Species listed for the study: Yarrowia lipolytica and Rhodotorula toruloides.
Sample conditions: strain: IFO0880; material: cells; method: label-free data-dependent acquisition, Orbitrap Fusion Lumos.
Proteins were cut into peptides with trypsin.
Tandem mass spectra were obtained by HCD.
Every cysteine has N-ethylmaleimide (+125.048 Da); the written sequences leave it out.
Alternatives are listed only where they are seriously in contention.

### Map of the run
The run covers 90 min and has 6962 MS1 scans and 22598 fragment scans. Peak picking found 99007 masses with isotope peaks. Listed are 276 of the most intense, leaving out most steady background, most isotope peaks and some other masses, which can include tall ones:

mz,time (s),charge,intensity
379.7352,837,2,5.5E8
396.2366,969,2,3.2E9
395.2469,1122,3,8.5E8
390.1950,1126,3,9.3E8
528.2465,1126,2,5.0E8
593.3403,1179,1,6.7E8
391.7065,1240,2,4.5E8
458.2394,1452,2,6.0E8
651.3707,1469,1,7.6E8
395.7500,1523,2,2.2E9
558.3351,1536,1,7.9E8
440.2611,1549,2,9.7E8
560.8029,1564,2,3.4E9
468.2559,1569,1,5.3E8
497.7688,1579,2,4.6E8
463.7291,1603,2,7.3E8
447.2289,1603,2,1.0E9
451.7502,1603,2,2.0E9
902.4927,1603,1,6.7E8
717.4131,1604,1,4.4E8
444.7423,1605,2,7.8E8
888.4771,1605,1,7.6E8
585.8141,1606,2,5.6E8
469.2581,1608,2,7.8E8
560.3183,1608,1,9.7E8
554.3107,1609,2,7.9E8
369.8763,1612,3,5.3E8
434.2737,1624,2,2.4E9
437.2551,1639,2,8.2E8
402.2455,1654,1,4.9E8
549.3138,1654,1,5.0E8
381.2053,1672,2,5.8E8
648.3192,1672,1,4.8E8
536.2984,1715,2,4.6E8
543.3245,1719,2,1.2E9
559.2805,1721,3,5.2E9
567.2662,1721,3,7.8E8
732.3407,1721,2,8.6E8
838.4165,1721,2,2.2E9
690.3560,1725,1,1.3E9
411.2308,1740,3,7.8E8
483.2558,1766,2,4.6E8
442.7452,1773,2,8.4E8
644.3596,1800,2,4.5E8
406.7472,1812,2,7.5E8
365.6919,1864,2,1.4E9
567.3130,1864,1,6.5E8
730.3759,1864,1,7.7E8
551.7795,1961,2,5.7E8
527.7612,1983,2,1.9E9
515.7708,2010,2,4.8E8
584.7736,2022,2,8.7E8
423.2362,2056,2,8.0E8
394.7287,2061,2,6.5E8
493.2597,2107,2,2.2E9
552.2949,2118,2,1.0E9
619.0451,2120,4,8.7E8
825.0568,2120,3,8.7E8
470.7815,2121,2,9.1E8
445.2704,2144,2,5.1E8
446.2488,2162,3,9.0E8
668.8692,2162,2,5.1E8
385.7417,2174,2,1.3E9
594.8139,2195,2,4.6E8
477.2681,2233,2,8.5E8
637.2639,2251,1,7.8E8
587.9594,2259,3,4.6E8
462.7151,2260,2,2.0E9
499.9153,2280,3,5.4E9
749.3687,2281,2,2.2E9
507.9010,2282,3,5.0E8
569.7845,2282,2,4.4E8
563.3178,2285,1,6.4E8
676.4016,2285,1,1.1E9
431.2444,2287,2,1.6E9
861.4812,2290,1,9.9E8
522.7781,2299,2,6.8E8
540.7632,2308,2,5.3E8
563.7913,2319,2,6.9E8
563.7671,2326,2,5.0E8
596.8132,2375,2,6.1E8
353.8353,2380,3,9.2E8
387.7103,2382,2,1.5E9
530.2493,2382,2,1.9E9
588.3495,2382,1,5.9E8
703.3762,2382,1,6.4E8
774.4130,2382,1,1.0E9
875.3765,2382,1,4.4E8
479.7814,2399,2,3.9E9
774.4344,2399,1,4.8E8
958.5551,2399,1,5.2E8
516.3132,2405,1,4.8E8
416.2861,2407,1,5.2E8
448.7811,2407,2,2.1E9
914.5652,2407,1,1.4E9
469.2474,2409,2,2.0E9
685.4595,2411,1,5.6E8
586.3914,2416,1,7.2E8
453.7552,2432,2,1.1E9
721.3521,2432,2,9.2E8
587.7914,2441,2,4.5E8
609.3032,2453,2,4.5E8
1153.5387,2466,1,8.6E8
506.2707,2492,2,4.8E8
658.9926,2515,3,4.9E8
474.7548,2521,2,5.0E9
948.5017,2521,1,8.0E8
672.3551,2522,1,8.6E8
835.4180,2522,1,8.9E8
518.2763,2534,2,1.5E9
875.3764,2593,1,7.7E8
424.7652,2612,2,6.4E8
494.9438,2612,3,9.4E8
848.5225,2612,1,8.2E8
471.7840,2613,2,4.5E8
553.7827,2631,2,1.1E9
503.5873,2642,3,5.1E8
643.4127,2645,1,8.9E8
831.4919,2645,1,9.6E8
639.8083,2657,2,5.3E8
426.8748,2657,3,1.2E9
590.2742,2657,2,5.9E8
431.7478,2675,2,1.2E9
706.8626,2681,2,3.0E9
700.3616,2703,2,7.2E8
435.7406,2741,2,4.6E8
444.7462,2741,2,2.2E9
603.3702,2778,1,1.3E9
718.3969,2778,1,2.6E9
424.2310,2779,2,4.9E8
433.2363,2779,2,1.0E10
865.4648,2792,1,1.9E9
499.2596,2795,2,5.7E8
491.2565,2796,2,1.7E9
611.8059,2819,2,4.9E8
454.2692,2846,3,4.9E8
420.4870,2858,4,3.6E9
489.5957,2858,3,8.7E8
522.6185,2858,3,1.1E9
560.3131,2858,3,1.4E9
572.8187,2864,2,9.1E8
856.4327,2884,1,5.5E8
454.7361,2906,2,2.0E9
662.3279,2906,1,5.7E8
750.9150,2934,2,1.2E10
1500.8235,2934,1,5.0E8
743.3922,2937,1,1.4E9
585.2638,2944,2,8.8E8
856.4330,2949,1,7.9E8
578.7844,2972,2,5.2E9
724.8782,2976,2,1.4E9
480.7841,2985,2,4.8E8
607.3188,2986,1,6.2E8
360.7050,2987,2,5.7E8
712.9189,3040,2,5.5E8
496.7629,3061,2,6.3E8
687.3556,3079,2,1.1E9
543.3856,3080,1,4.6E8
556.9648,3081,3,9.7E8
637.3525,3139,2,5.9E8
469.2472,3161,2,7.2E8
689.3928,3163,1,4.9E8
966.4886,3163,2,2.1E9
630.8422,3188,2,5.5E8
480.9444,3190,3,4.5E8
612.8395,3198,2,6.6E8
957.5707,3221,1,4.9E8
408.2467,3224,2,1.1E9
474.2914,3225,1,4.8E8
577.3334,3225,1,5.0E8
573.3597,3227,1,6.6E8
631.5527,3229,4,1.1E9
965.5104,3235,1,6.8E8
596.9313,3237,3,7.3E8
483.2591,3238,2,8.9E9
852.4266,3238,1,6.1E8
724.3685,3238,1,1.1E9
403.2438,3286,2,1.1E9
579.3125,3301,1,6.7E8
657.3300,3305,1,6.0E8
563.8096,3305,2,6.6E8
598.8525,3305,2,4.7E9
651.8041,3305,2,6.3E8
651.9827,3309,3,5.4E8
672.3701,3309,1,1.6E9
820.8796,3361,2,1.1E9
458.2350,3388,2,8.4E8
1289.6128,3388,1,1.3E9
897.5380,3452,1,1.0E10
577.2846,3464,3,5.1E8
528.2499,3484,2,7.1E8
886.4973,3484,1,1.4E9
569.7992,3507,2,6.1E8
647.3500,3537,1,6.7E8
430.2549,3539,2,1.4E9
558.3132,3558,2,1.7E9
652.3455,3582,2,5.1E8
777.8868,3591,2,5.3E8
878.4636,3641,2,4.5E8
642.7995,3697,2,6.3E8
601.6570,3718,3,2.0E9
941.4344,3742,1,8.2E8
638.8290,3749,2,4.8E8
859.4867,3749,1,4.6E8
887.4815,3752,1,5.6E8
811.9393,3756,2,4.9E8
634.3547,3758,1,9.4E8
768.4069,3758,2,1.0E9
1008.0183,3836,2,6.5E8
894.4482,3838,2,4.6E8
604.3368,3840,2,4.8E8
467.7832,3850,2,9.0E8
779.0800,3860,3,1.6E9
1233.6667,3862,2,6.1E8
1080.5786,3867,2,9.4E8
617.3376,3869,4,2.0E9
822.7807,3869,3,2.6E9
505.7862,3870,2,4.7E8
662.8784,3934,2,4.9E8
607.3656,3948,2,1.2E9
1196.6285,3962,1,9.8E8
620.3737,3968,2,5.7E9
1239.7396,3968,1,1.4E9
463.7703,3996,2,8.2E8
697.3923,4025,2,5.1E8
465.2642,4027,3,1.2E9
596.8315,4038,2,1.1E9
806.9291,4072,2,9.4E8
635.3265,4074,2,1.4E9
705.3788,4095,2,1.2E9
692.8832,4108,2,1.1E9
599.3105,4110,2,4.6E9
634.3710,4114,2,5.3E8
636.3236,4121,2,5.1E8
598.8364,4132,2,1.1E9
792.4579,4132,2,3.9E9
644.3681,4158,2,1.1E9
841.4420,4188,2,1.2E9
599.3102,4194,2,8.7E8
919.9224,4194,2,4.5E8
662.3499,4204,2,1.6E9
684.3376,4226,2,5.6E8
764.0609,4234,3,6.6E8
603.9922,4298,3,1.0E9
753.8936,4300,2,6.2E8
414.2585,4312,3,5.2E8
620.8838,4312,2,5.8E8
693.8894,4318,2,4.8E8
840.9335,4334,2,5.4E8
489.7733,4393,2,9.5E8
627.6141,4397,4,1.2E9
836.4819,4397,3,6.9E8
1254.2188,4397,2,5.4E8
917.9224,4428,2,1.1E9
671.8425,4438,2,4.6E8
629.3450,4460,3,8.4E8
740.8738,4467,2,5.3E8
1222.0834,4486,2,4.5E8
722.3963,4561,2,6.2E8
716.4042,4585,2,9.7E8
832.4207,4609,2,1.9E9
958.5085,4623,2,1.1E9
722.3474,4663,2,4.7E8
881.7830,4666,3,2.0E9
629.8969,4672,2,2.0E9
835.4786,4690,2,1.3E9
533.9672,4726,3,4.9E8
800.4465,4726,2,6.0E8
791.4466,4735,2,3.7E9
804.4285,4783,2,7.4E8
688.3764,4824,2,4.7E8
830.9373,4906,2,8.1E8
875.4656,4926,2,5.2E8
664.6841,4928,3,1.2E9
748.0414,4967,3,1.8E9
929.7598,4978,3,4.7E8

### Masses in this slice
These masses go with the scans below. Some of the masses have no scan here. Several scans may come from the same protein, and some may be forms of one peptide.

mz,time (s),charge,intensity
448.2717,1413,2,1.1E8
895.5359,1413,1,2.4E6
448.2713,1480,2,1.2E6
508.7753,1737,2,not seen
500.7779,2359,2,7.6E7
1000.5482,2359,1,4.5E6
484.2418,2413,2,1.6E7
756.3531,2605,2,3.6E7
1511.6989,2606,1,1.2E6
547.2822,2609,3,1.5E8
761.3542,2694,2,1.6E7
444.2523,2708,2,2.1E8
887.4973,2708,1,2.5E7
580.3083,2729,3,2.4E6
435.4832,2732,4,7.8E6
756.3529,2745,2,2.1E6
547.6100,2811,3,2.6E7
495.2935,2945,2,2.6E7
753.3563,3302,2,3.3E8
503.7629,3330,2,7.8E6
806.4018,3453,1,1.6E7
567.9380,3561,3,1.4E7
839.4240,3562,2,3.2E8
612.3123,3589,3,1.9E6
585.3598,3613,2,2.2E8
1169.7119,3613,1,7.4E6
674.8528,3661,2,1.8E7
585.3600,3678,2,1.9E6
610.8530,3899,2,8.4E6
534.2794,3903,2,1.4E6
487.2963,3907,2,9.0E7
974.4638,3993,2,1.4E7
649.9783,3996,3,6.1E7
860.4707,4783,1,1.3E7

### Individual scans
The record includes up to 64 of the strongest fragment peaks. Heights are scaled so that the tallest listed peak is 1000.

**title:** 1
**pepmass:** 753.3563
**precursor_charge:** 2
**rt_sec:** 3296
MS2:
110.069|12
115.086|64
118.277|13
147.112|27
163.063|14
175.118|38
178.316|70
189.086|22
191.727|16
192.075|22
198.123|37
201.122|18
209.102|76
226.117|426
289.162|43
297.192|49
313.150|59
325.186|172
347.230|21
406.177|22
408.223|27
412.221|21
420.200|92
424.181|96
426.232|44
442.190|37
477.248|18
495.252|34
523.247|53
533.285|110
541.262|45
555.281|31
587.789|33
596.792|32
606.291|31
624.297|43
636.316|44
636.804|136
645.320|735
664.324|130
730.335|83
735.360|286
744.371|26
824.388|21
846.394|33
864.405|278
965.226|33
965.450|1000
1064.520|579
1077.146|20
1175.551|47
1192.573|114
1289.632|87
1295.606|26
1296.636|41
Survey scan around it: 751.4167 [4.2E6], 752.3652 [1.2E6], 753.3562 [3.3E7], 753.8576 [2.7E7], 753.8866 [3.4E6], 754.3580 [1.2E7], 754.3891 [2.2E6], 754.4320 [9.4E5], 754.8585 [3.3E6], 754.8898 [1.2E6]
What each peak is:
y1 175.118
y2 289.162
y3 420.200
y4 533.285
y5 664.324
y6 735.360
y7 864.405
y8 965.450
y9 1064.520
y10 1192.573
y10++ 596.792
y11 1289.632
y11++ 645.320
b4 442.190
b5 541.262
y7-H2O 846.394
y10-NH3 1175.551
y10-H2O++ 587.789
y11-H2O++ 636.316
y11-NH3++ 636.804
b4-H2O 424.181
b5-H2O 523.247
b6-H2O 624.297
a2 189.086
internal PQ-CO 198.123
internal VT 201.122
internal PQ 226.117
internal SPQ 313.150
internal PQV 325.186
internal SPQV 412.221
internal PQVT 426.232
Top candidate: ESPQVTEAMLMNR
Conf.: 99%

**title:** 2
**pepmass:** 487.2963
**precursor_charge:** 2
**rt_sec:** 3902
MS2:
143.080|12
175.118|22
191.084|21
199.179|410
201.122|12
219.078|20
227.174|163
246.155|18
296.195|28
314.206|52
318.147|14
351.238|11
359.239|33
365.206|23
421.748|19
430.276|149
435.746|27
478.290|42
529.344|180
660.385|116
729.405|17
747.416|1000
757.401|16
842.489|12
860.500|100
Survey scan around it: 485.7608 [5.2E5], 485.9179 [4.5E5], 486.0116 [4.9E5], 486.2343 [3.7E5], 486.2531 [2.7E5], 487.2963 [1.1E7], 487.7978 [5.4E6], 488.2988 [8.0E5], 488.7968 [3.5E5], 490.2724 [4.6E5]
What each peak is:
y1 175.118
y2 246.155
y3 359.239
y4 430.276
y5 529.344
y6 660.385
y7 747.416
y8 860.500
b2 227.174
b3 314.206
y7-H2O 729.405
y7-H2O++ 365.206
y8-H2O 842.489
y8-H2O++ 421.748
b3-H2O 296.195
a2 199.179
parent-H2O++ 478.290
internal SM-CO 191.084
internal LS 201.122
internal SM 219.078
internal SMV 318.147
Top candidate: LLSMVALAR
Conf.: 99%

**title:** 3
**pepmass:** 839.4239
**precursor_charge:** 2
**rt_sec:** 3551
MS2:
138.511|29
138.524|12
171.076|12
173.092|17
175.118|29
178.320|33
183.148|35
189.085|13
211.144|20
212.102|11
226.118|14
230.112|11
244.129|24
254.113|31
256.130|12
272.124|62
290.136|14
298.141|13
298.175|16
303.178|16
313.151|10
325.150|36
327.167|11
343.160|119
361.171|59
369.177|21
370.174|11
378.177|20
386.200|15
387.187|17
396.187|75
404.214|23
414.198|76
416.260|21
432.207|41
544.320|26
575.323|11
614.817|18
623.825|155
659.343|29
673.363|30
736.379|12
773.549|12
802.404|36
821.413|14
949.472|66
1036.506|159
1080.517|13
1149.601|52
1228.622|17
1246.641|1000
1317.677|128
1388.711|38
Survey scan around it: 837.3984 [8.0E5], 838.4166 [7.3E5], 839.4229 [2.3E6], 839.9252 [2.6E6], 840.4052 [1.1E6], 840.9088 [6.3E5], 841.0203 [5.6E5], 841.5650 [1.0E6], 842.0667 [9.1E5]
What each peak is:
y1 175.118
y2 303.178
y3 416.260
y4 544.320
y5 673.363
y6 802.404
y7 949.472
y8 1036.506
y10 1246.641
y10++ 623.825
y11 1317.677
y11++ 659.343
y12 1388.711
b2 189.085
b3 290.136
b4 361.171
b5 432.207
y10-H2O 1228.622
y10-H2O++ 614.817
y13-H2O++ 736.379
b2-H2O 171.076
b3-H2O 272.124
b4-H2O 343.160
b5-H2O 414.198
a5 404.214
internal TA 173.092
internal PL-CO 183.148
internal PL 211.144
internal TAA-H2O 226.118
internal TAA 244.129
internal PLS 298.175
Top candidate: STTAAPLSFEEQIQR
Conf.: 99%

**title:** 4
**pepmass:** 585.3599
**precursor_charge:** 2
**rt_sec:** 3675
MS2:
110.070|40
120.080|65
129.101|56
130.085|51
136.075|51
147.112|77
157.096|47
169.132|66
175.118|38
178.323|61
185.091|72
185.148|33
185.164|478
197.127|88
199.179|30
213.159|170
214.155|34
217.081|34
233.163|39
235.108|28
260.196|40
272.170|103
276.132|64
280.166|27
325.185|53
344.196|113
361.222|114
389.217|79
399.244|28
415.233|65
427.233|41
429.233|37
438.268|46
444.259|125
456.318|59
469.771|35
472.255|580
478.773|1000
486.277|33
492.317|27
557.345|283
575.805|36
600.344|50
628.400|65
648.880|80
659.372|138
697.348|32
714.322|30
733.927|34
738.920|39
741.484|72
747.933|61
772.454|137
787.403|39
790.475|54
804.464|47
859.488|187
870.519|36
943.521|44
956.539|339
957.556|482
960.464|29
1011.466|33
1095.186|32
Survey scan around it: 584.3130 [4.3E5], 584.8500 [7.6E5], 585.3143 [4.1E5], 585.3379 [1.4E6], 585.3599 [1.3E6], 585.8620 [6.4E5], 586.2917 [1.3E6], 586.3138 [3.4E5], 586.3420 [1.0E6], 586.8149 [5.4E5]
What each peak is:
y1 147.112
y4 456.318
y6 628.400
y7 741.484
y8 870.519
y9 957.556
b2 213.159
b4 429.233
y1-H2O 129.101
y1-NH3 130.085
a2 185.164
Top candidate: VISEIATPLVK
Conf.: 98%

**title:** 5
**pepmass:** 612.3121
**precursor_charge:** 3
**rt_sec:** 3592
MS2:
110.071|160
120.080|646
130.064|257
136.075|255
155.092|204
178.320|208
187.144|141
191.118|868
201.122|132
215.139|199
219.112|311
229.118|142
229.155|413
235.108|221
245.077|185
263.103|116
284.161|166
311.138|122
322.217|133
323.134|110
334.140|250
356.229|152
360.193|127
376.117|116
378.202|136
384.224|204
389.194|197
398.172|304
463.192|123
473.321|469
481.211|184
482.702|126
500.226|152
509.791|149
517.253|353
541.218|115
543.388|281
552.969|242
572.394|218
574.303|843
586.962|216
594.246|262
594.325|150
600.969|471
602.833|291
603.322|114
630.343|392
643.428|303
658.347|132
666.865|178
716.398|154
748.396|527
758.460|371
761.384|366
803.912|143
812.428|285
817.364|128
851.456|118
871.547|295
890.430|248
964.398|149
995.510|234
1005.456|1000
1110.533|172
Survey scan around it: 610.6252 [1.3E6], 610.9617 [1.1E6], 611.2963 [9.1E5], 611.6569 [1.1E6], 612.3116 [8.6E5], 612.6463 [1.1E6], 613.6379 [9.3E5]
What each peak is:
y4 473.321
y5 572.394
y6 643.428
y6++ 322.217
y7 758.460
y8 871.547
y9++ 509.791
y10++ 602.833
y11++ 666.865
y12++ 748.396
y13++ 812.428
y14+++ 574.303
b6 817.364
b7 964.398
y10-NH3++ 594.325
y11-NH3++ 658.347
y12-CH4SO++ 716.398
y13-NH3++ 803.912
b3-NH3 323.134
imm Y 136.075
Top candidate: NPQYQWM[+15.9949]LDAVGLRK
Conf.: 99%

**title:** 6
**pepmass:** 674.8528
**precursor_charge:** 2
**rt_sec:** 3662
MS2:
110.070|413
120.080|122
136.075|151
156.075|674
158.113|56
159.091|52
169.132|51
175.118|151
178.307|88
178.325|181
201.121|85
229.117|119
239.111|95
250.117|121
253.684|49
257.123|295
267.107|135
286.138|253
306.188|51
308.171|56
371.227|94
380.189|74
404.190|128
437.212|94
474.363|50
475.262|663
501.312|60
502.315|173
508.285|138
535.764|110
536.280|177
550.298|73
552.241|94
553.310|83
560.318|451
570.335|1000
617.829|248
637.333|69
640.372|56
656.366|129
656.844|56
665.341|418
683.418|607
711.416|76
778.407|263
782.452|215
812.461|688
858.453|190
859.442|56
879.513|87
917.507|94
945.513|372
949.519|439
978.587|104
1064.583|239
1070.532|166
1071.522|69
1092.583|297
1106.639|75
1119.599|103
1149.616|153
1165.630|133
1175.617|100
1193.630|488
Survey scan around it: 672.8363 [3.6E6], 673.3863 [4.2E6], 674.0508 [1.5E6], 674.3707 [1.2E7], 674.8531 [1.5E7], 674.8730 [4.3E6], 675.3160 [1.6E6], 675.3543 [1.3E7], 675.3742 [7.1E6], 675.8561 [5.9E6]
What each peak is:
y1 156.075
y2 257.123
y3 404.190
b5 640.372
b6 711.416
b7 782.452
b8 945.513
b9 1092.583
b10 1193.630
y2-H2O 239.111
b10-H2O 1175.617
a6 683.418
a9 1064.583
a10 1165.630
imm H 110.070
imm F 120.080
imm Y 136.075
Top candidate: RQLELAAYFTH
Conf.: 99%

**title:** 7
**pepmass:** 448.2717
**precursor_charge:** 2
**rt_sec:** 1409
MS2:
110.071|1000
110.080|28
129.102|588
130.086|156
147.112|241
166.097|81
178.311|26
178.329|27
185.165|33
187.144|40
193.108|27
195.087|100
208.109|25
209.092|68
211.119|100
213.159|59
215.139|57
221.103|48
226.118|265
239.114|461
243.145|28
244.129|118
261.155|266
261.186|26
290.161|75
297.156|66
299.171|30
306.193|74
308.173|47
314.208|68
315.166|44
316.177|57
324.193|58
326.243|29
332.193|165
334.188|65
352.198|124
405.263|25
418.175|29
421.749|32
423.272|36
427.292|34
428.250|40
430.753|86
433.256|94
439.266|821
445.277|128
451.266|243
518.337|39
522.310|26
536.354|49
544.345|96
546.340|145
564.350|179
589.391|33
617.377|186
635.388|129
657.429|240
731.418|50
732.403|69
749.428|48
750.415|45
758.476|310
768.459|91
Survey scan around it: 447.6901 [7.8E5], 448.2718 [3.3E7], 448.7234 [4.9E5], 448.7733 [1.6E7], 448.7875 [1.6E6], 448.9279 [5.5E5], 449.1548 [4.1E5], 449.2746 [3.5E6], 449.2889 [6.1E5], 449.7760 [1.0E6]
What each peak is:
y1 147.112
y2 261.155
y3 332.193
y4 445.277
y5 544.345
y6 657.429
y7 758.476
b2 239.114
b3 352.198
b4 451.266
b5 564.350
b6 635.388
b7 749.428
y1-H2O 129.102
y1-NH3 130.086
y2-H2O 243.145
y2-NH3 244.129
y3-NH3 315.166
y4-NH3 428.250
b2-H2O 221.103
b3-H2O 334.188
b4-H2O 433.256
b5-H2O 546.340
b6-H2O 617.377
b7-H2O 731.418
b7-NH3 732.403
a2 211.119
a4 423.272
a5 536.354
parent-H2O++ 439.266
internal IV-CO 185.165
internal TI-CO 187.144
internal IV 213.159
internal TI 215.139
internal LAN 299.171
internal TIV 314.208
internal IVL 326.243
internal TIVL 427.292
imm H 110.071
Top candidate: HTIVLANK
Conf.: 99%

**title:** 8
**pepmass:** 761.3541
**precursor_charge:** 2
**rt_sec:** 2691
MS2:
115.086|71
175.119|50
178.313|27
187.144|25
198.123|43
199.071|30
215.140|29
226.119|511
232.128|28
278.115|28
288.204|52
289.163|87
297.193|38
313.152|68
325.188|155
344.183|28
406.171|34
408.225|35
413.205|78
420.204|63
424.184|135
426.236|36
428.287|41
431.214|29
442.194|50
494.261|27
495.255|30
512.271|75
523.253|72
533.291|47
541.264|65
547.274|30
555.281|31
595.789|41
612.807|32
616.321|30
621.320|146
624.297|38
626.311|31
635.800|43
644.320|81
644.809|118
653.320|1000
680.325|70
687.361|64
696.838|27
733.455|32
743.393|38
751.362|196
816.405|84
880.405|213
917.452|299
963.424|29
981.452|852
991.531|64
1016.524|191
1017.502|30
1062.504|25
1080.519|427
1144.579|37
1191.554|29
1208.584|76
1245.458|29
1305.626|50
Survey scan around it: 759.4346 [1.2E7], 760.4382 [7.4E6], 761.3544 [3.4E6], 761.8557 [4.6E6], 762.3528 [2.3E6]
Relative to scan 1, this peptide measures about 16.00 Da heavier. The peaks in common include scan 1's b4, b5, y1, y2, y3 and y4. Moved by the same mass: scan 1's y5 to 680.325, y6 to 751.362, y7 to 880.405, y8 to 981.452, y9 to 1080.519.
What each peak is:
y1 175.119
y2 289.163
y3 420.204
y4 533.291
y5 680.325
y6 751.362
y7 880.405
y8 981.452
y9 1080.519
y10 1208.584
y11 1305.626
y11++ 653.320
y12++ 696.838
b4 442.194
b5 541.264
y6-CH4SO 687.361
y7-CH4SO 816.405
y8-CH4SO 917.452
y9-CH4SO 1016.524
y9-H2O 1062.504
y10-CH4SO 1144.579
y10-NH3 1191.554
y10-H2O++ 595.789
y11-CH4SO++ 621.320
y11-H2O++ 644.320
y11-NH3++ 644.809
b2-H2O 199.071
b4-H2O 424.184
b5-H2O 523.253
b6-H2O 624.297
internal PQ-CO 198.123
internal PQ 226.119
internal SPQ 313.152
internal PQV 325.188
internal PQVT 426.236
internal PQVTE 555.281
Top candidate: ESPQVTEAM[+15.9949]LMNR
Conf.: 99%

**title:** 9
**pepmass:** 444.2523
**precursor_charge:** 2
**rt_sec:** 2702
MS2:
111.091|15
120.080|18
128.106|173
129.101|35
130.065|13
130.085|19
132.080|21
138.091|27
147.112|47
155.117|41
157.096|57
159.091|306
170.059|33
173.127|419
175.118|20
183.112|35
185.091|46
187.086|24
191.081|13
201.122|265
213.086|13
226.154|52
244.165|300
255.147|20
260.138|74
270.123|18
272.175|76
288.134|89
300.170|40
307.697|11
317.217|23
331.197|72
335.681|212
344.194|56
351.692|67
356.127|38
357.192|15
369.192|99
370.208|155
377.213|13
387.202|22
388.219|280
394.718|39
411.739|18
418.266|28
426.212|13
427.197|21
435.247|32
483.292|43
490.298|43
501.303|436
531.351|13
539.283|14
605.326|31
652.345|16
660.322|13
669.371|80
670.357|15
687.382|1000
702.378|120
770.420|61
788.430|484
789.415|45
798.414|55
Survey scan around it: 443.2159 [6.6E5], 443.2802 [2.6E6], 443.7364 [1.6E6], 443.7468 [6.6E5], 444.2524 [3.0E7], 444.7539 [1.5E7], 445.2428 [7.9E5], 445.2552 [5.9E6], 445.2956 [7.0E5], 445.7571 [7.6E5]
What each peak is:
y1 147.112
y2 244.165
y3 331.197
y4 388.219
y5 501.303
y6 687.382
y6++ 344.194
y7 788.430
y7++ 394.718
b2 201.122
b3 387.202
y1-H2O 129.101
y1-NH3 130.085
y2-H2O 226.154
y4-H2O 370.208
y5-H2O 483.292
y6-H2O 669.371
y6-NH3 670.357
y6-NH3++ 335.681
y7-H2O 770.420
b2-H2O 183.112
b3-H2O 369.192
a2 173.127
parent-H2O++ 435.247
internal SP-CO 157.096
internal SP 185.091
internal TW-CO 260.138
internal TW-H2O 270.123
internal WL-CO 272.175
internal TW 288.134
internal WL 300.170
internal WLG 357.192
imm W 159.091
Top candidate: VTWLGSPK
Conf.: 99%

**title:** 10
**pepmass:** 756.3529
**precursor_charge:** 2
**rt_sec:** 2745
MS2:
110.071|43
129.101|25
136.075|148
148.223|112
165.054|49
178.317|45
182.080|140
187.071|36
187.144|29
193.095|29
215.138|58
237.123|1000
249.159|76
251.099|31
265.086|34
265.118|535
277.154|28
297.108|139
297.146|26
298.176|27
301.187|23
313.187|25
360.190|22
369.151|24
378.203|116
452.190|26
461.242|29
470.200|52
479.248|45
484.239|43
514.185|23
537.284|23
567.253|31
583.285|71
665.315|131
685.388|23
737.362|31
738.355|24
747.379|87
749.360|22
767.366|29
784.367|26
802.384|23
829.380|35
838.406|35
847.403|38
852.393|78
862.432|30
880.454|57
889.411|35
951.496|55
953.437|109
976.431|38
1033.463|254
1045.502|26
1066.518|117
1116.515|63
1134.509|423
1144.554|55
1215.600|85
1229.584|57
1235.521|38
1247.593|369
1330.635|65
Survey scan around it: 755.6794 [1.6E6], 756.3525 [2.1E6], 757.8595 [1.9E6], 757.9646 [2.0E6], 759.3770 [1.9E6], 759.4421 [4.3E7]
What each peak is:
y1 182.080
y2 297.108
y6 665.315
y7 802.384
y8 889.411
y9 976.431
y10 1033.463
y11 1134.509
y12 1247.593
b2 265.118
b3 378.203
b4 479.248
b8 847.403
b10 1045.502
b11 1144.554
b12 1215.600
b13 1330.635
y7-H2O 784.367
y11-H2O 1116.515
y12-H2O 1229.584
b3-H2O 360.190
b4-H2O 461.242
b8-H2O 829.380
a2 237.123
internal AD 187.071
internal LT-CO 187.144
internal LT 215.138
internal YL-CO 249.159
internal YL 277.154
internal PTV 298.176
internal GSSH 369.151
internal PTVAD 484.239
imm H 110.071
imm Y 136.075
Top candidate: TYLTGSSHPTVADY
Conf.: 99%

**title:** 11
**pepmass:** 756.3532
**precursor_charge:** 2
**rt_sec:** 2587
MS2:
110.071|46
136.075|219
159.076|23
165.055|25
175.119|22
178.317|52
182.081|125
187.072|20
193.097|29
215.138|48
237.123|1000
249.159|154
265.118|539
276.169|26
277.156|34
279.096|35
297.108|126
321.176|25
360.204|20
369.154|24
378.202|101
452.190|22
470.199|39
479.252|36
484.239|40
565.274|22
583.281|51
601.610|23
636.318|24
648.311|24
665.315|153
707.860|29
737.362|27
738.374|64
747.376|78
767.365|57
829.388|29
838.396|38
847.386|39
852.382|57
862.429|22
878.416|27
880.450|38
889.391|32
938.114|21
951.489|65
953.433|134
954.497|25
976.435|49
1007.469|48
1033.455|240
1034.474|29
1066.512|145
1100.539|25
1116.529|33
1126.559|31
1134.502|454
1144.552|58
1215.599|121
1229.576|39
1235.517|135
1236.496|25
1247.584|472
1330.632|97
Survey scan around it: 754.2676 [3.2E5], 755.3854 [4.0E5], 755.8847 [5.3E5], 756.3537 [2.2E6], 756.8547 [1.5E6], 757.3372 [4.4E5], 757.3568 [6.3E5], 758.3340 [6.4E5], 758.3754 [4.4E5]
Same precursor as scan 10, but 3 min earlier. The peaks in common include scan 10's y1, y2, y6, y8, y9, y10, y11 and y12.
What each peak is:
y1 182.081
y2 297.108
y6 665.315
y8 889.391
y9 976.435
y10 1033.455
y11 1134.502
y12 1247.584
b2 265.118
b3 378.202
b4 479.252
b8 847.386
b11 1144.552
b12 1215.599
b13 1330.632
y2-H2O 279.096
y12-H2O 1229.576
b8-H2O 829.388
b11-H2O 1126.559
a2 237.123
internal TG 159.076
internal AD 187.072
internal LT 215.138
internal YL-CO 249.159
internal YL 277.156
internal PTVAD 484.239
imm H 110.071
imm Y 136.075
Top candidate: TYLTGSSHPTVADY
Conf.: 99%

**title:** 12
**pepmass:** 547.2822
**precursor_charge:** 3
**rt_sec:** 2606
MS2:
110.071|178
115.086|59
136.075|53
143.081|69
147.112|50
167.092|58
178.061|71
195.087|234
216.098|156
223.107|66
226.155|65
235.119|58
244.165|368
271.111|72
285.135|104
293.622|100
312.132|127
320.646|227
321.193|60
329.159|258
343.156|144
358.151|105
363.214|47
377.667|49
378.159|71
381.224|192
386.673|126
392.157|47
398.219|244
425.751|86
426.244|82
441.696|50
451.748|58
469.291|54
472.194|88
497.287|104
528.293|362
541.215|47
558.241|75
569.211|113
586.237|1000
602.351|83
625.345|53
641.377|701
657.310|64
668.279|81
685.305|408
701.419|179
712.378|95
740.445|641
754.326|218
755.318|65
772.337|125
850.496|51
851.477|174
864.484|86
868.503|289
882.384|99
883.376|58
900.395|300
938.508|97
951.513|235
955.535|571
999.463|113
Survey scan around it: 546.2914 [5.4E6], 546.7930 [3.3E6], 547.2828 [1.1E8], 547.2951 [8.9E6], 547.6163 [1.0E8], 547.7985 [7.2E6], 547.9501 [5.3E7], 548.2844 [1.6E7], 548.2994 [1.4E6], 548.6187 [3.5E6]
What each peak is:
y1 147.112
y2 244.165
y3 381.224
y4 528.293
y5 641.377
y5++ 321.193
y6 740.445
y7 868.503
y8 955.535
b2 195.087
b3 358.151
b4 472.194
b5 586.237
b5++ 293.622
b6 685.305
b6++ 343.156
b7 772.337
b7++ 386.673
b8 900.395
b9 999.463
y2-H2O 226.155
y3-H2O 363.214
y7-NH3 851.477
y7-NH3++ 426.244
y8-NH3 938.508
b5-NH3 569.211
b6-NH3 668.279
b7-H2O 754.326
b7-NH3 755.318
b7-H2O++ 377.667
b7-NH3++ 378.159
b8-H2O 882.384
b8-NH3 883.376
b8-H2O++ 441.696
a2 167.092
a5 558.241
a6 657.310
internal SQ 216.098
internal HP 235.119
internal FH 285.135
internal YNN 392.157
internal LFH 398.219
internal VLFH 497.287
imm H 110.071
imm Y 136.075
Top candidate: GHYNNVSQVLFHPK
Conf.: 99%
Probable co-eluting peptide: AASYVQLVDK, 2+, precursor 547.30. Ions: b2 143.081, y5 602.351, y6 701.419, y7 864.484, y8 951.513

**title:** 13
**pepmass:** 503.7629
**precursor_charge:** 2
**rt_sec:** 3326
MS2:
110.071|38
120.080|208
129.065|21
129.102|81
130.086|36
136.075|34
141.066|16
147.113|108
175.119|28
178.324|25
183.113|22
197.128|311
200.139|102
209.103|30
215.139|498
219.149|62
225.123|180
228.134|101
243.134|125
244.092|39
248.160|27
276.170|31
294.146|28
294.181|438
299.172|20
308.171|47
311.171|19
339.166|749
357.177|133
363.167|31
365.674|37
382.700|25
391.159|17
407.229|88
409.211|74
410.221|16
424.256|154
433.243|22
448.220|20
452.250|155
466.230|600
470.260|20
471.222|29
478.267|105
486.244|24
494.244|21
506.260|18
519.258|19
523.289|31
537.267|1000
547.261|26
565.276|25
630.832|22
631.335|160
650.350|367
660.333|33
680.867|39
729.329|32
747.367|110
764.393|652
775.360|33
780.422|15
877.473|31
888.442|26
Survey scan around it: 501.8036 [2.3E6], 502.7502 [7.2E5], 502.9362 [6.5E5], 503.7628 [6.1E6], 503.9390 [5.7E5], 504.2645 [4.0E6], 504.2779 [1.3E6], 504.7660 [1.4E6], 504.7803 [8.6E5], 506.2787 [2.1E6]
What each peak is:
y1 147.113
y2 294.181
y3 409.211
y4 466.230
y5 537.267
y6 650.350
y7 764.393
y7++ 382.700
y8 877.473
b2 243.134
b3 357.177
b4 470.260
y1-H2O 129.102
y1-NH3 130.086
y2-H2O 276.170
y4-H2O 448.220
y5-H2O 519.258
y7-NH3 747.367
b2-H2O 225.123
b3-H2O 339.166
b4-H2O 452.250
b5-H2O 523.289
a2 215.139
internal AG 129.065
internal LN-CO 200.139
internal LN 228.134
internal AGD 244.092
internal NLA 299.172
internal AGDF 391.159
imm F 120.080
Top candidate: ELNLAGDFK
Conf.: 99%

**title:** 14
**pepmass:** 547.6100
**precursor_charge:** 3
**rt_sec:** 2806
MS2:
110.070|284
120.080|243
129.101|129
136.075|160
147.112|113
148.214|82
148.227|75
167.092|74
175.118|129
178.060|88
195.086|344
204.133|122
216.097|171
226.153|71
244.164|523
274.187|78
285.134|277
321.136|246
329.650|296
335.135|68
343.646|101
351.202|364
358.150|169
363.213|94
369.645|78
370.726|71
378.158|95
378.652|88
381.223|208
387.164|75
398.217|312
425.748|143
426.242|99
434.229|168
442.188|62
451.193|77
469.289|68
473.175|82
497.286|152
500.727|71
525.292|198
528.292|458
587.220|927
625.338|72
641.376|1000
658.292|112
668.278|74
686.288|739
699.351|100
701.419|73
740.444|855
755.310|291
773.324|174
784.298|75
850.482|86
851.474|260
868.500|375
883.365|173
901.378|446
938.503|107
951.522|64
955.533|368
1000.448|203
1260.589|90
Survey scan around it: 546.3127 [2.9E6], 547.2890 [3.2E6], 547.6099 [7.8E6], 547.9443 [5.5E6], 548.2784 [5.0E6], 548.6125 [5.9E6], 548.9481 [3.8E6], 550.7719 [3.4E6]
Relative to scan 12, the neutral mass is about 0.98 Da heavier. Recurring here: scan 12's y1, y2, y3, y4, y5, y6, y7 and y8. Moved by the same mass, divided by the ion's charge: that scan's b4 to 473.175, b5 to 587.220, b6 to 686.288, b6++ to 343.646, b7 to 773.324.
What each peak is:
y1 147.112
y2 244.164
y3 381.223
y4 528.292
y5 641.376
y6 740.444
y6++ 370.726
y7 868.500
y8 955.533
b2 195.086
b3 358.150
b4 473.175
b5 587.220
b6 686.288
b6++ 343.646
b7 773.324
b7++ 387.164
b8 901.378
b8++ 451.193
b9 1000.448
b9++ 500.727
b11 1260.589
y1-H2O 129.101
y2-H2O 226.153
y3-H2O 363.213
y7-NH3 851.474
y7-NH3++ 426.242
y8-NH3 938.503
b6-H2O 668.278
b6-NH3++ 335.135
b7-H2O 755.310
b7-H2O++ 378.158
b7-NH3++ 378.652
b8-H2O 883.365
b8-H2O++ 442.188
a2 167.092
a6 658.292
internal SQ 216.097
internal FH 285.134
internal LFH 398.217
internal VLFH 497.286
imm H 110.070
imm F 120.080
imm Y 136.075
Top candidate: GHYN[+0.9840]NVSQVLFHPK
Conf.: 85%
Not ruled out: GHYNN[+0.9840]VSQVLFHPK (10%)
These differ only in where the modification sits.

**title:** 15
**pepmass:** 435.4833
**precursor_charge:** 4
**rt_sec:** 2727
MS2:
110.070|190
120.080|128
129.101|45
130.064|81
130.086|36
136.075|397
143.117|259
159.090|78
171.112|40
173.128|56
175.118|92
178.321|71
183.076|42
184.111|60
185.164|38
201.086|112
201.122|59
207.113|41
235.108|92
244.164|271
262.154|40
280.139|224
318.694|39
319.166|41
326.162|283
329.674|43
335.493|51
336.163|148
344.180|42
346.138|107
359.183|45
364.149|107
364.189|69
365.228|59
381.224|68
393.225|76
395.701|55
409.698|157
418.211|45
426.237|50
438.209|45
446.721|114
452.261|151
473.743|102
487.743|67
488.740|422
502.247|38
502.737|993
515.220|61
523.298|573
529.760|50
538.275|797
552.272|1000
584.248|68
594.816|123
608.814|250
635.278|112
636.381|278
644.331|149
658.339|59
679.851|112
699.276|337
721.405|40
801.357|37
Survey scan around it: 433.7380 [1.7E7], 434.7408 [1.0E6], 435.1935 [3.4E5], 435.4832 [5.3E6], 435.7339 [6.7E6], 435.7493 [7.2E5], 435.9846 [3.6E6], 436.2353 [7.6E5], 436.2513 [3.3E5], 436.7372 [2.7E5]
What each peak is:
y2 244.164
y3 381.224
y4 452.261
y5 523.298
y5++ 262.154
y6 636.381
y6++ 318.694
b4 515.220
b5++ 336.163
b6++ 409.698
b7++ 502.737
b7+++ 335.493
b8++ 552.272
b9++ 608.814
b10++ 644.331
b11++ 679.851
y1-H2O 129.101
y1-NH3 130.086
b6-NH3 801.357
internal AAH 280.139
internal LAAH 393.225
imm H 110.070
imm F 120.080
imm W 159.090
Top candidate: RENDRFWVLAAHPK
Conf.: 99%

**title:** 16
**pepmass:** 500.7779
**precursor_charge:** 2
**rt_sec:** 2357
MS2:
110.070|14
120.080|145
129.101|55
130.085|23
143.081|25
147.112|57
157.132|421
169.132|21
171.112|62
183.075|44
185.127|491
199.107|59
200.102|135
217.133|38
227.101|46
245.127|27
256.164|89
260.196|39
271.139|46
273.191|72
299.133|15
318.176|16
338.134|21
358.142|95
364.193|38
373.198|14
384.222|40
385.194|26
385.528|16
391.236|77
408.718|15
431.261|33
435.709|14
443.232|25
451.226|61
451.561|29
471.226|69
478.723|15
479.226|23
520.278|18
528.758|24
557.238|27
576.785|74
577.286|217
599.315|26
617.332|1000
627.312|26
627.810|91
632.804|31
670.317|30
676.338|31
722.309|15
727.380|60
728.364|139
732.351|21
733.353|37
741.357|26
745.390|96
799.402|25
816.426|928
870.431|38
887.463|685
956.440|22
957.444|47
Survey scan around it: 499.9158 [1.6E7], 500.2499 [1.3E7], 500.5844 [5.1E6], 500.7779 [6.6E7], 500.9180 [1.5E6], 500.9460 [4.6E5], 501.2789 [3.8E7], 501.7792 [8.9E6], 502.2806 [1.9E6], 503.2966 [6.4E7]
What each peak is:
y1 147.112
y2 260.196
y3 391.236
y4 520.278
y5 617.332
y6 745.390
y6++ 373.198
y7 816.426
y7++ 408.718
y8 887.463
b2 185.127
b3 256.164
b4 384.222
b7 741.357
y1-H2O 129.101
y1-NH3 130.085
y5-H2O 599.315
y6-H2O 727.380
y6-NH3 728.364
y6-H2O++ 364.193
y7-NH3 799.402
y8-NH3 870.431
a2 157.132
internal AA 143.081
internal PE-CO 199.107
internal AQ 200.102
internal PE 227.101
internal AAQ 271.139
internal PEM 358.142
internal PEML 471.226
Top candidate: IAAQPEMLK
Conf.: 99%
Probable co-eluting peptide: FPTPVSHGEDLGNK, 3+, precursor 499.92. Ions: b2 245.127, y3 318.176, y4 431.261, y7 732.351, y9 956.440

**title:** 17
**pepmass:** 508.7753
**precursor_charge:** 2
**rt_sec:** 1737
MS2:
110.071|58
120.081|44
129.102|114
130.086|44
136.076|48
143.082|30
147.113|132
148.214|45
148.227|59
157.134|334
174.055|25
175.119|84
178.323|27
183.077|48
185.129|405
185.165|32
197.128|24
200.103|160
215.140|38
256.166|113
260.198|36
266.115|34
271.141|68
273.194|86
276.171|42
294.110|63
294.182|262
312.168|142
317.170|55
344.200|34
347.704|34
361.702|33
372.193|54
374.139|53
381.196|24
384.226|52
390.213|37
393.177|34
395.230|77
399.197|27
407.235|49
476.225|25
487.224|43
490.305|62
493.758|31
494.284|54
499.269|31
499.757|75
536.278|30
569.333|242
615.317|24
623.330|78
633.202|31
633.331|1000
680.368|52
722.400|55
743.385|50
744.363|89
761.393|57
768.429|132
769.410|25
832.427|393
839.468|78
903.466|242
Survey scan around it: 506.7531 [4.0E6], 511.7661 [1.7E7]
Against scan 16, the neutral mass is about 15.99 Da heavier. Shared peaks include scan 16's b2, b3, b4, y1 and y2. Shifted by that mass, divided by the ion's charge: scan 16's y3 to 407.235, y4 to 536.278, y5 to 633.331, y6 to 761.393, y6++ to 381.196.
What each peak is:
y1 147.113
y2 260.198
y3 407.235
y4 536.278
y5 633.331
y5++ 317.170
y6 761.393
y6++ 381.196
y7 832.427
y8 903.466
b2 185.129
b3 256.166
b4 384.226
y1-H2O 129.102
y1-NH3 130.086
y3-NH3 390.213
y5-CH4SO 569.333
y5-H2O 615.317
y6-H2O 743.385
y6-NH3 744.363
y6-H2O++ 372.193
y7-CH4SO 768.429
y8-CH4SO 839.468
a2 157.134
internal AA 143.082
internal AQ 200.103
internal AAQ 271.141
internal PEM[+15.9949] 374.139
internal PEM[+15.9949]L 487.224
Top candidate: IAAQPEM[+15.9949]LK
Conf.: 99%

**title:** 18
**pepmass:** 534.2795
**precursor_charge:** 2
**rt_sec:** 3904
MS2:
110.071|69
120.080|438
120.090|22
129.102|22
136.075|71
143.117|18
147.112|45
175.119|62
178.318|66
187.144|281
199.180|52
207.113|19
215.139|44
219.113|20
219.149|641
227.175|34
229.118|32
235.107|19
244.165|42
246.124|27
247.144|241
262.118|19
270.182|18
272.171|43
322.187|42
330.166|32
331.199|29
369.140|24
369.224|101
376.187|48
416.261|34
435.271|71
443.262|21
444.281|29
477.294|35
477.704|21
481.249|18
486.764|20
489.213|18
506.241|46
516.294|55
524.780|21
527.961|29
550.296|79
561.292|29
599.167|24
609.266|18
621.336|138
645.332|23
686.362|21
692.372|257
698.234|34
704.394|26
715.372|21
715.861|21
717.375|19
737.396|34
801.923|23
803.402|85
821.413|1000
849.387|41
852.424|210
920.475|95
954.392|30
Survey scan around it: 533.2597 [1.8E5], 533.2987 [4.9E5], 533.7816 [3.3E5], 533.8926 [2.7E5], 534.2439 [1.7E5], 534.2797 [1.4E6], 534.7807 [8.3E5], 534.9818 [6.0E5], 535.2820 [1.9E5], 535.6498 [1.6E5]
What each peak is:
y1 175.119
y2 322.187
y3 435.271
y4 550.296
y5 621.336
y6 692.372
y7 821.413
y8 920.475
b2 247.144
b3 376.187
y7-H2O 803.402
a2 219.149
internal VE 229.118
imm F 120.080
Top candidate: FVEAADIFR
Conf.: 99%
Probable co-eluting peptide: TIDFFGAAPK, 2+, precursor 533.78. Ions: y1 147.112, b2 215.139, y2 244.165, b3 330.166, y5 443.262, y7 737.396, y8 852.424

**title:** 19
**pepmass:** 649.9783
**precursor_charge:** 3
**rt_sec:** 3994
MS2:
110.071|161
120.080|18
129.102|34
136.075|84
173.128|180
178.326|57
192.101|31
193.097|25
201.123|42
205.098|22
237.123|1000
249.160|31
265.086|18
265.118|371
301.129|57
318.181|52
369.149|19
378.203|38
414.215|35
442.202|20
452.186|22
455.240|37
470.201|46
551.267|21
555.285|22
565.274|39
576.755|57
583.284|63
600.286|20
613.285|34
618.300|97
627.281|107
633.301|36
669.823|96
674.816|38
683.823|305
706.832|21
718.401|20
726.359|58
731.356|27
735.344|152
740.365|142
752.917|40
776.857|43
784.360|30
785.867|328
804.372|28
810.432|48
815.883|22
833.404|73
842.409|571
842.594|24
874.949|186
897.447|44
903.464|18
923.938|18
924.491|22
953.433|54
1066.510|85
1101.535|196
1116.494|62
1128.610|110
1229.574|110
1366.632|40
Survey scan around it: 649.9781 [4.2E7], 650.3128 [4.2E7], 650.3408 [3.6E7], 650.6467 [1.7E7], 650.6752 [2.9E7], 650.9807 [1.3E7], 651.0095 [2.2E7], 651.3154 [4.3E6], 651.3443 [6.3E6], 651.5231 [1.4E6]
Relative to scan 11, the neutral mass is about 436.22 Da heavier. The peaks in common include that scan's b2 and b3. Moved by the same mass: scan 11's y1 to 618.300 (y4 here), y6 to 1101.535 (y9 here).
What each peak is:
y1 205.098
y2 318.181
y3 455.240
y4 618.300
y6 804.372
y9 1101.535
y9++ 551.267
y12++ 706.832
y13++ 735.344
y14++ 785.867
y15++ 842.409
y16++ 923.938
b2 265.118
b3 378.203
b15++ 815.883
y14-H2O++ 776.857
y15-H2O++ 833.404
a2 237.123
internal TV-CO 173.128
internal TV 201.123
internal YH 301.129
internal GSSH 369.149
internal YHL 414.215
imm H 110.071
imm Y 136.075
Top candidate: TYLTGSSHPTVADYHLW
Conf.: 99%

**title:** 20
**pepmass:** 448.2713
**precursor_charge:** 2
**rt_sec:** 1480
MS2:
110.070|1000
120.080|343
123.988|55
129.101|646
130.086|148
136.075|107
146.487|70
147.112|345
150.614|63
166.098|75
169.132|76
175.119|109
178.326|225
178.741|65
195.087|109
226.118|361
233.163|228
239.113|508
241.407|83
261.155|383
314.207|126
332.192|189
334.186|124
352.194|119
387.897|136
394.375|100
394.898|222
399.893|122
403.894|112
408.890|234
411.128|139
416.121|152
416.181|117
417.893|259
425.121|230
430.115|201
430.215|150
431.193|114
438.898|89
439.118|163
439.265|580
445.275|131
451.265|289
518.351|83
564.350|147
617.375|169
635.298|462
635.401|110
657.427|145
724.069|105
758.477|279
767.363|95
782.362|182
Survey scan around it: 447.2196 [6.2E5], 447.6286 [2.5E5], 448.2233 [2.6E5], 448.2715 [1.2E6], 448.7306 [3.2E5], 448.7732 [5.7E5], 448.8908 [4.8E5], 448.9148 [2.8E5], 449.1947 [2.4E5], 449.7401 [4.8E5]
Same precursor as scan 7. The peaks in common include that scan's b4, b5, y1, y2, y3, y4, y6 and y7.
What each peak is:
y1 147.112
y2 261.155
y3 332.192
y4 445.275
y6 657.427
y7 758.477
b2 239.113
b3 352.194
b4 451.265
b5 564.350
y1-H2O 129.101
y1-NH3 130.086
b3-H2O 334.186
b6-H2O 617.375
parent-H2O++ 439.265
internal TIV 314.207
imm H 110.070
Top candidate: HTIVLANK
Conf.: 99%

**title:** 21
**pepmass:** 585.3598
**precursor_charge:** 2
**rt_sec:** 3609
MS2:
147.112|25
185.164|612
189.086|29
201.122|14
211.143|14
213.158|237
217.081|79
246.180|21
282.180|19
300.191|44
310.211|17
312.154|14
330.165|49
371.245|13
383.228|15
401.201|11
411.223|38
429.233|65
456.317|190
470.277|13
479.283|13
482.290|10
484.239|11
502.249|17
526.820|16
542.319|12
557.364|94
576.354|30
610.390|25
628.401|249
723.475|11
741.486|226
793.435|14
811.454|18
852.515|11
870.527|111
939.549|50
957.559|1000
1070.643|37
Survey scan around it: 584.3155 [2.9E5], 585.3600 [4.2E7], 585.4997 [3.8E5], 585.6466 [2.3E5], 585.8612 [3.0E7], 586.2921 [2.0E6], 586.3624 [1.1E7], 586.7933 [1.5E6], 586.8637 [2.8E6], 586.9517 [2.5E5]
The same precursor as scan 4. The peaks in common include that scan's b2, b4, y1, y4, y6, y7, y8 and y9.
What each peak is:
y1 147.112
y2 246.180
y4 456.317
y5 557.364
y6 628.401
y7 741.486
y7++ 371.245
y8 870.527
y9 957.559
y9++ 479.283
y10 1070.643
b2 213.158
b3 300.191
b4 429.233
b5 542.319
b8 811.454
y6-H2O 610.390
y7-H2O 723.475
y8-H2O 852.515
y9-H2O 939.549
y9-H2O++ 470.277
y10-H2O++ 526.820
b3-H2O 282.180
b4-H2O 411.223
a2 185.164
parent-H2O++ 576.354
internal SE-CO 189.086
internal IS 201.122
internal PL 211.143
internal SE 217.081
internal PLV 310.211
internal ISE-H2O 312.154
internal ISE 330.165
internal IATP 383.228
internal SEIA 401.201
Top candidate: VISEIATPLVK
Conf.: 99%

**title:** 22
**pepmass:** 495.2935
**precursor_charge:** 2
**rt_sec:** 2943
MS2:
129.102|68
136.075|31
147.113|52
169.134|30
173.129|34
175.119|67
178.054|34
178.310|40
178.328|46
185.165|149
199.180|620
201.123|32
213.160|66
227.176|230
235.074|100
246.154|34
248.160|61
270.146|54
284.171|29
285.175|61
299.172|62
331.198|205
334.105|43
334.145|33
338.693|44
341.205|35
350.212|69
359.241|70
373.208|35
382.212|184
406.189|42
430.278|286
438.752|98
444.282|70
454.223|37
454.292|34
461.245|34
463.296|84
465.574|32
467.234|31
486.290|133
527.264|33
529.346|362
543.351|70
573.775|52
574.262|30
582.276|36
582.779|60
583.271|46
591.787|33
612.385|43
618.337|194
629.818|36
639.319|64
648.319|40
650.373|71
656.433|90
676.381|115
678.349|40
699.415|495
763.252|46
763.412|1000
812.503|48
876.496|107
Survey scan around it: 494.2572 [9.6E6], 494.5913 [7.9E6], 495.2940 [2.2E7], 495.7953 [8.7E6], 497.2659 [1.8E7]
Relative to scan 2, the neutral mass is about 15.99 Da heavier. The peaks in common include scan 2's b2, y1, y2, y3, y4 and y5. Moved by the same mass: scan 2's y6 to 676.381, y7 to 763.412, y8 to 876.496.
What each peak is:
y1 175.119
y2 246.154
y3 359.241
y4 430.278
y5 529.346
y6 676.381
y6++ 338.693
y7 763.412
y7++ 382.212
y8 876.496
y8++ 438.752
b2 227.176
b4 461.245
y6-CH4SO 612.385
y7-CH4SO 699.415
y7-CH4SO++ 350.212
y7-H2O++ 373.208
y8-CH4SO 812.503
a2 199.180
parent-CH4SO++ 463.296
parent-H2O++ 486.290
internal LS-CO 173.129
internal LS 201.123
internal SM[+15.9949] 235.074
internal SM[+15.9949]V 334.145
Top candidate: LLSM[+15.9949]VALAR
Conf.: 99%

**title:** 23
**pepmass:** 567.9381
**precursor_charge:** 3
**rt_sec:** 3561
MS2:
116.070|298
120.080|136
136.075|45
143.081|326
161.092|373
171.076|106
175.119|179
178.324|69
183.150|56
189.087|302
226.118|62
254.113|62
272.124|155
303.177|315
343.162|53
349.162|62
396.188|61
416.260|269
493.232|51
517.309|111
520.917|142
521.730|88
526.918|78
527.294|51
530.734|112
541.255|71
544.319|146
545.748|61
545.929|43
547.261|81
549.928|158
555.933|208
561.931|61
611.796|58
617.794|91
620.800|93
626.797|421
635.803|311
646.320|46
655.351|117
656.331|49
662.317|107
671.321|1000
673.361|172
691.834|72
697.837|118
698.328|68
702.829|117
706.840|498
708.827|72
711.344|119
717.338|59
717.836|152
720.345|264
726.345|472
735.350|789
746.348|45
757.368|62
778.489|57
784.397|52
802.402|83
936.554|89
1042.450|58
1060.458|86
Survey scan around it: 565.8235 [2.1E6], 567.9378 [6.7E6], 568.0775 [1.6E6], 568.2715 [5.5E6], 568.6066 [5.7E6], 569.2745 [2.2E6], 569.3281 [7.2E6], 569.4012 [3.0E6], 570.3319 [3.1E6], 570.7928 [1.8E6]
Relative to scan 3, the neutral mass is about 23.96 Da heavier. Recurring here: that scan's b2, y1, y2, y3 and y4. Moved by the same mass, divided by the ion's charge: that scan's y8 to 1060.458, y10++ to 635.803, y11++ to 671.321.
What each peak is:
y1 175.119
y2 303.177
y3 416.260
y4 544.319
y5++ 349.162
y8 1060.458
y8++ 530.734
y10++ 635.803
y11++ 671.321
y12++ 706.840
y13++ 757.368
b2 189.087
y4-NH3 527.294
y8-H2O 1042.450
y8-H2O++ 521.730
y10-H2O++ 626.797
y11-H2O++ 662.317
y12-H2O++ 697.837
y12-NH3++ 698.328
b2-H2O 171.076
b3-H2O 272.124
b4-H2O 343.162
a2 161.092
parent-H2O+++ 561.931
internal AA 143.081
imm F 120.080
Top candidate: STTAAPLSFEEQIQR + an aluminium ion in place of three protons (+23.958 Da) (site open)
Conf.: 90%

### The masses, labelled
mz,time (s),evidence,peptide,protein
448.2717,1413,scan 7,HTIVLANK,Coatomer subunit alpha (A0A061BGH0)
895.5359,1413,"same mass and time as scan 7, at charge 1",HTIVLANK,Coatomer subunit alpha (A0A061BGH0)
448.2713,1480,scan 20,HTIVLANK,Coatomer subunit alpha (A0A061BGH0)
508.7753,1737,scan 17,IAAQPEM[+15.9949]LK,Coatomer subunit alpha (A0A061BGH0)
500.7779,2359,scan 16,IAAQPEMLK,Coatomer subunit alpha (A0A061BGH0)
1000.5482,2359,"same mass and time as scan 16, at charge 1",IAAQPEMLK,Coatomer subunit alpha (A0A061BGH0)
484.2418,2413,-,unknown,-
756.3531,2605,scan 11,TYLTGSSHPTVADY,glutamate--tRNA ligase (A0A0K3CNL8)
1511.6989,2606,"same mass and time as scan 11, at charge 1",TYLTGSSHPTVADY,glutamate--tRNA ligase (A0A0K3CNL8)
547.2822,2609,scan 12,GHYNNVSQVLFHPK,Coatomer subunit alpha (A0A061BGH0)
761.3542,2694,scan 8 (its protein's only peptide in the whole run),ESPQVTEAM[+15.9949]LMNR,a variant or close relative of alanine--glyoxylate transaminase (A0A511KES7) (rests on one peptide)
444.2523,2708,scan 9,VTWLGSPK,glutamate--tRNA ligase (A0A0K3CNL8)
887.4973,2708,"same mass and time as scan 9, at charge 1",VTWLGSPK,glutamate--tRNA ligase (A0A0K3CNL8)
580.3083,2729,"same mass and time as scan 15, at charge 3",RENDRFWVLAAHPK,Coatomer subunit alpha (A0A061BGH0)
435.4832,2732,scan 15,RENDRFWVLAAHPK,Coatomer subunit alpha (A0A061BGH0)
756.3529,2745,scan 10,TYLTGSSHPTVADY,glutamate--tRNA ligase (A0A0K3CNL8)
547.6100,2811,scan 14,GHYN[+0.9840]NVSQVLFHPK (site uncertain),Coatomer subunit alpha (A0A061BGH0)
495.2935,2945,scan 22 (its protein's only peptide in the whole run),LLSM[+15.9949]VALAR,50S ribosomal protein L22 (A0A0K3CLZ4) (rests on one peptide)
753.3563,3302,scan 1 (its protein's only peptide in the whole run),ESPQVTEAMLMNR,a variant or close relative of alanine--glyoxylate transaminase (A0A511KES7) (rests on one peptide)
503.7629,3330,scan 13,ELNLAGDFK,glutamate--tRNA ligase (A0A0K3CNL8)
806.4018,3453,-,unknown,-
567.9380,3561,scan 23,"STTAAPLSFEEQIQR, carrying an aluminium ion in place of three protons (+23.958 Da) at an undetermined site",Coatomer subunit alpha (A0A061BGH0)
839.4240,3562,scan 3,STTAAPLSFEEQIQR,Coatomer subunit alpha (A0A061BGH0)
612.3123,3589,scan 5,NPQYQWM[+15.9949]LDAVGLRK,glutamate--tRNA ligase (A0A0K3CNL8)
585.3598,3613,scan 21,VISEIATPLVK,Coatomer subunit alpha (A0A061BGH0)
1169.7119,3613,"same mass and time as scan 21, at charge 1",VISEIATPLVK,Coatomer subunit alpha (A0A061BGH0)
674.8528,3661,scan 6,RQLELAAYFTH,Coatomer subunit alpha (A0A061BGH0)
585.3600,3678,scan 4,VISEIATPLVK,Coatomer subunit alpha (A0A061BGH0)
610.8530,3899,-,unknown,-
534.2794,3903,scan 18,FVEAADIFR,Coatomer subunit alpha (A0A061BGH0)
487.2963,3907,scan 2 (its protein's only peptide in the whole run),LLSMVALAR,50S ribosomal protein L22 (A0A0K3CLZ4) (rests on one peptide)
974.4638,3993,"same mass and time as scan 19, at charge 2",TYLTGSSHPTVADYHLW,glutamate--tRNA ligase (A0A0K3CNL8)
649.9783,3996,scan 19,TYLTGSSHPTVADYHLW,glutamate--tRNA ligase (A0A0K3CNL8)
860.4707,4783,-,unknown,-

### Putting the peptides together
- Scans 3, 4, 6, 7, 12, 14, 15, 16, 17, 18, 20, 21 and 23: 8 peptides of Coatomer subunit alpha (RHTO0S_13e04566g, A0A061BGH0). These scans cover residues 173-187, 253-266, 295-308, 491-501, 518-525, 1044-1052 and 1095-1114 of its 1241 residues.
- Scans 5, 9, 10, 11, 13 and 19: 5 peptides of glutamate--tRNA ligase (FGENESH: predicted gene_13.274, A0A0K3CNL8). These scans cover residues 122-138, 422-436, 620-628 and 634-641 of its 835 residues.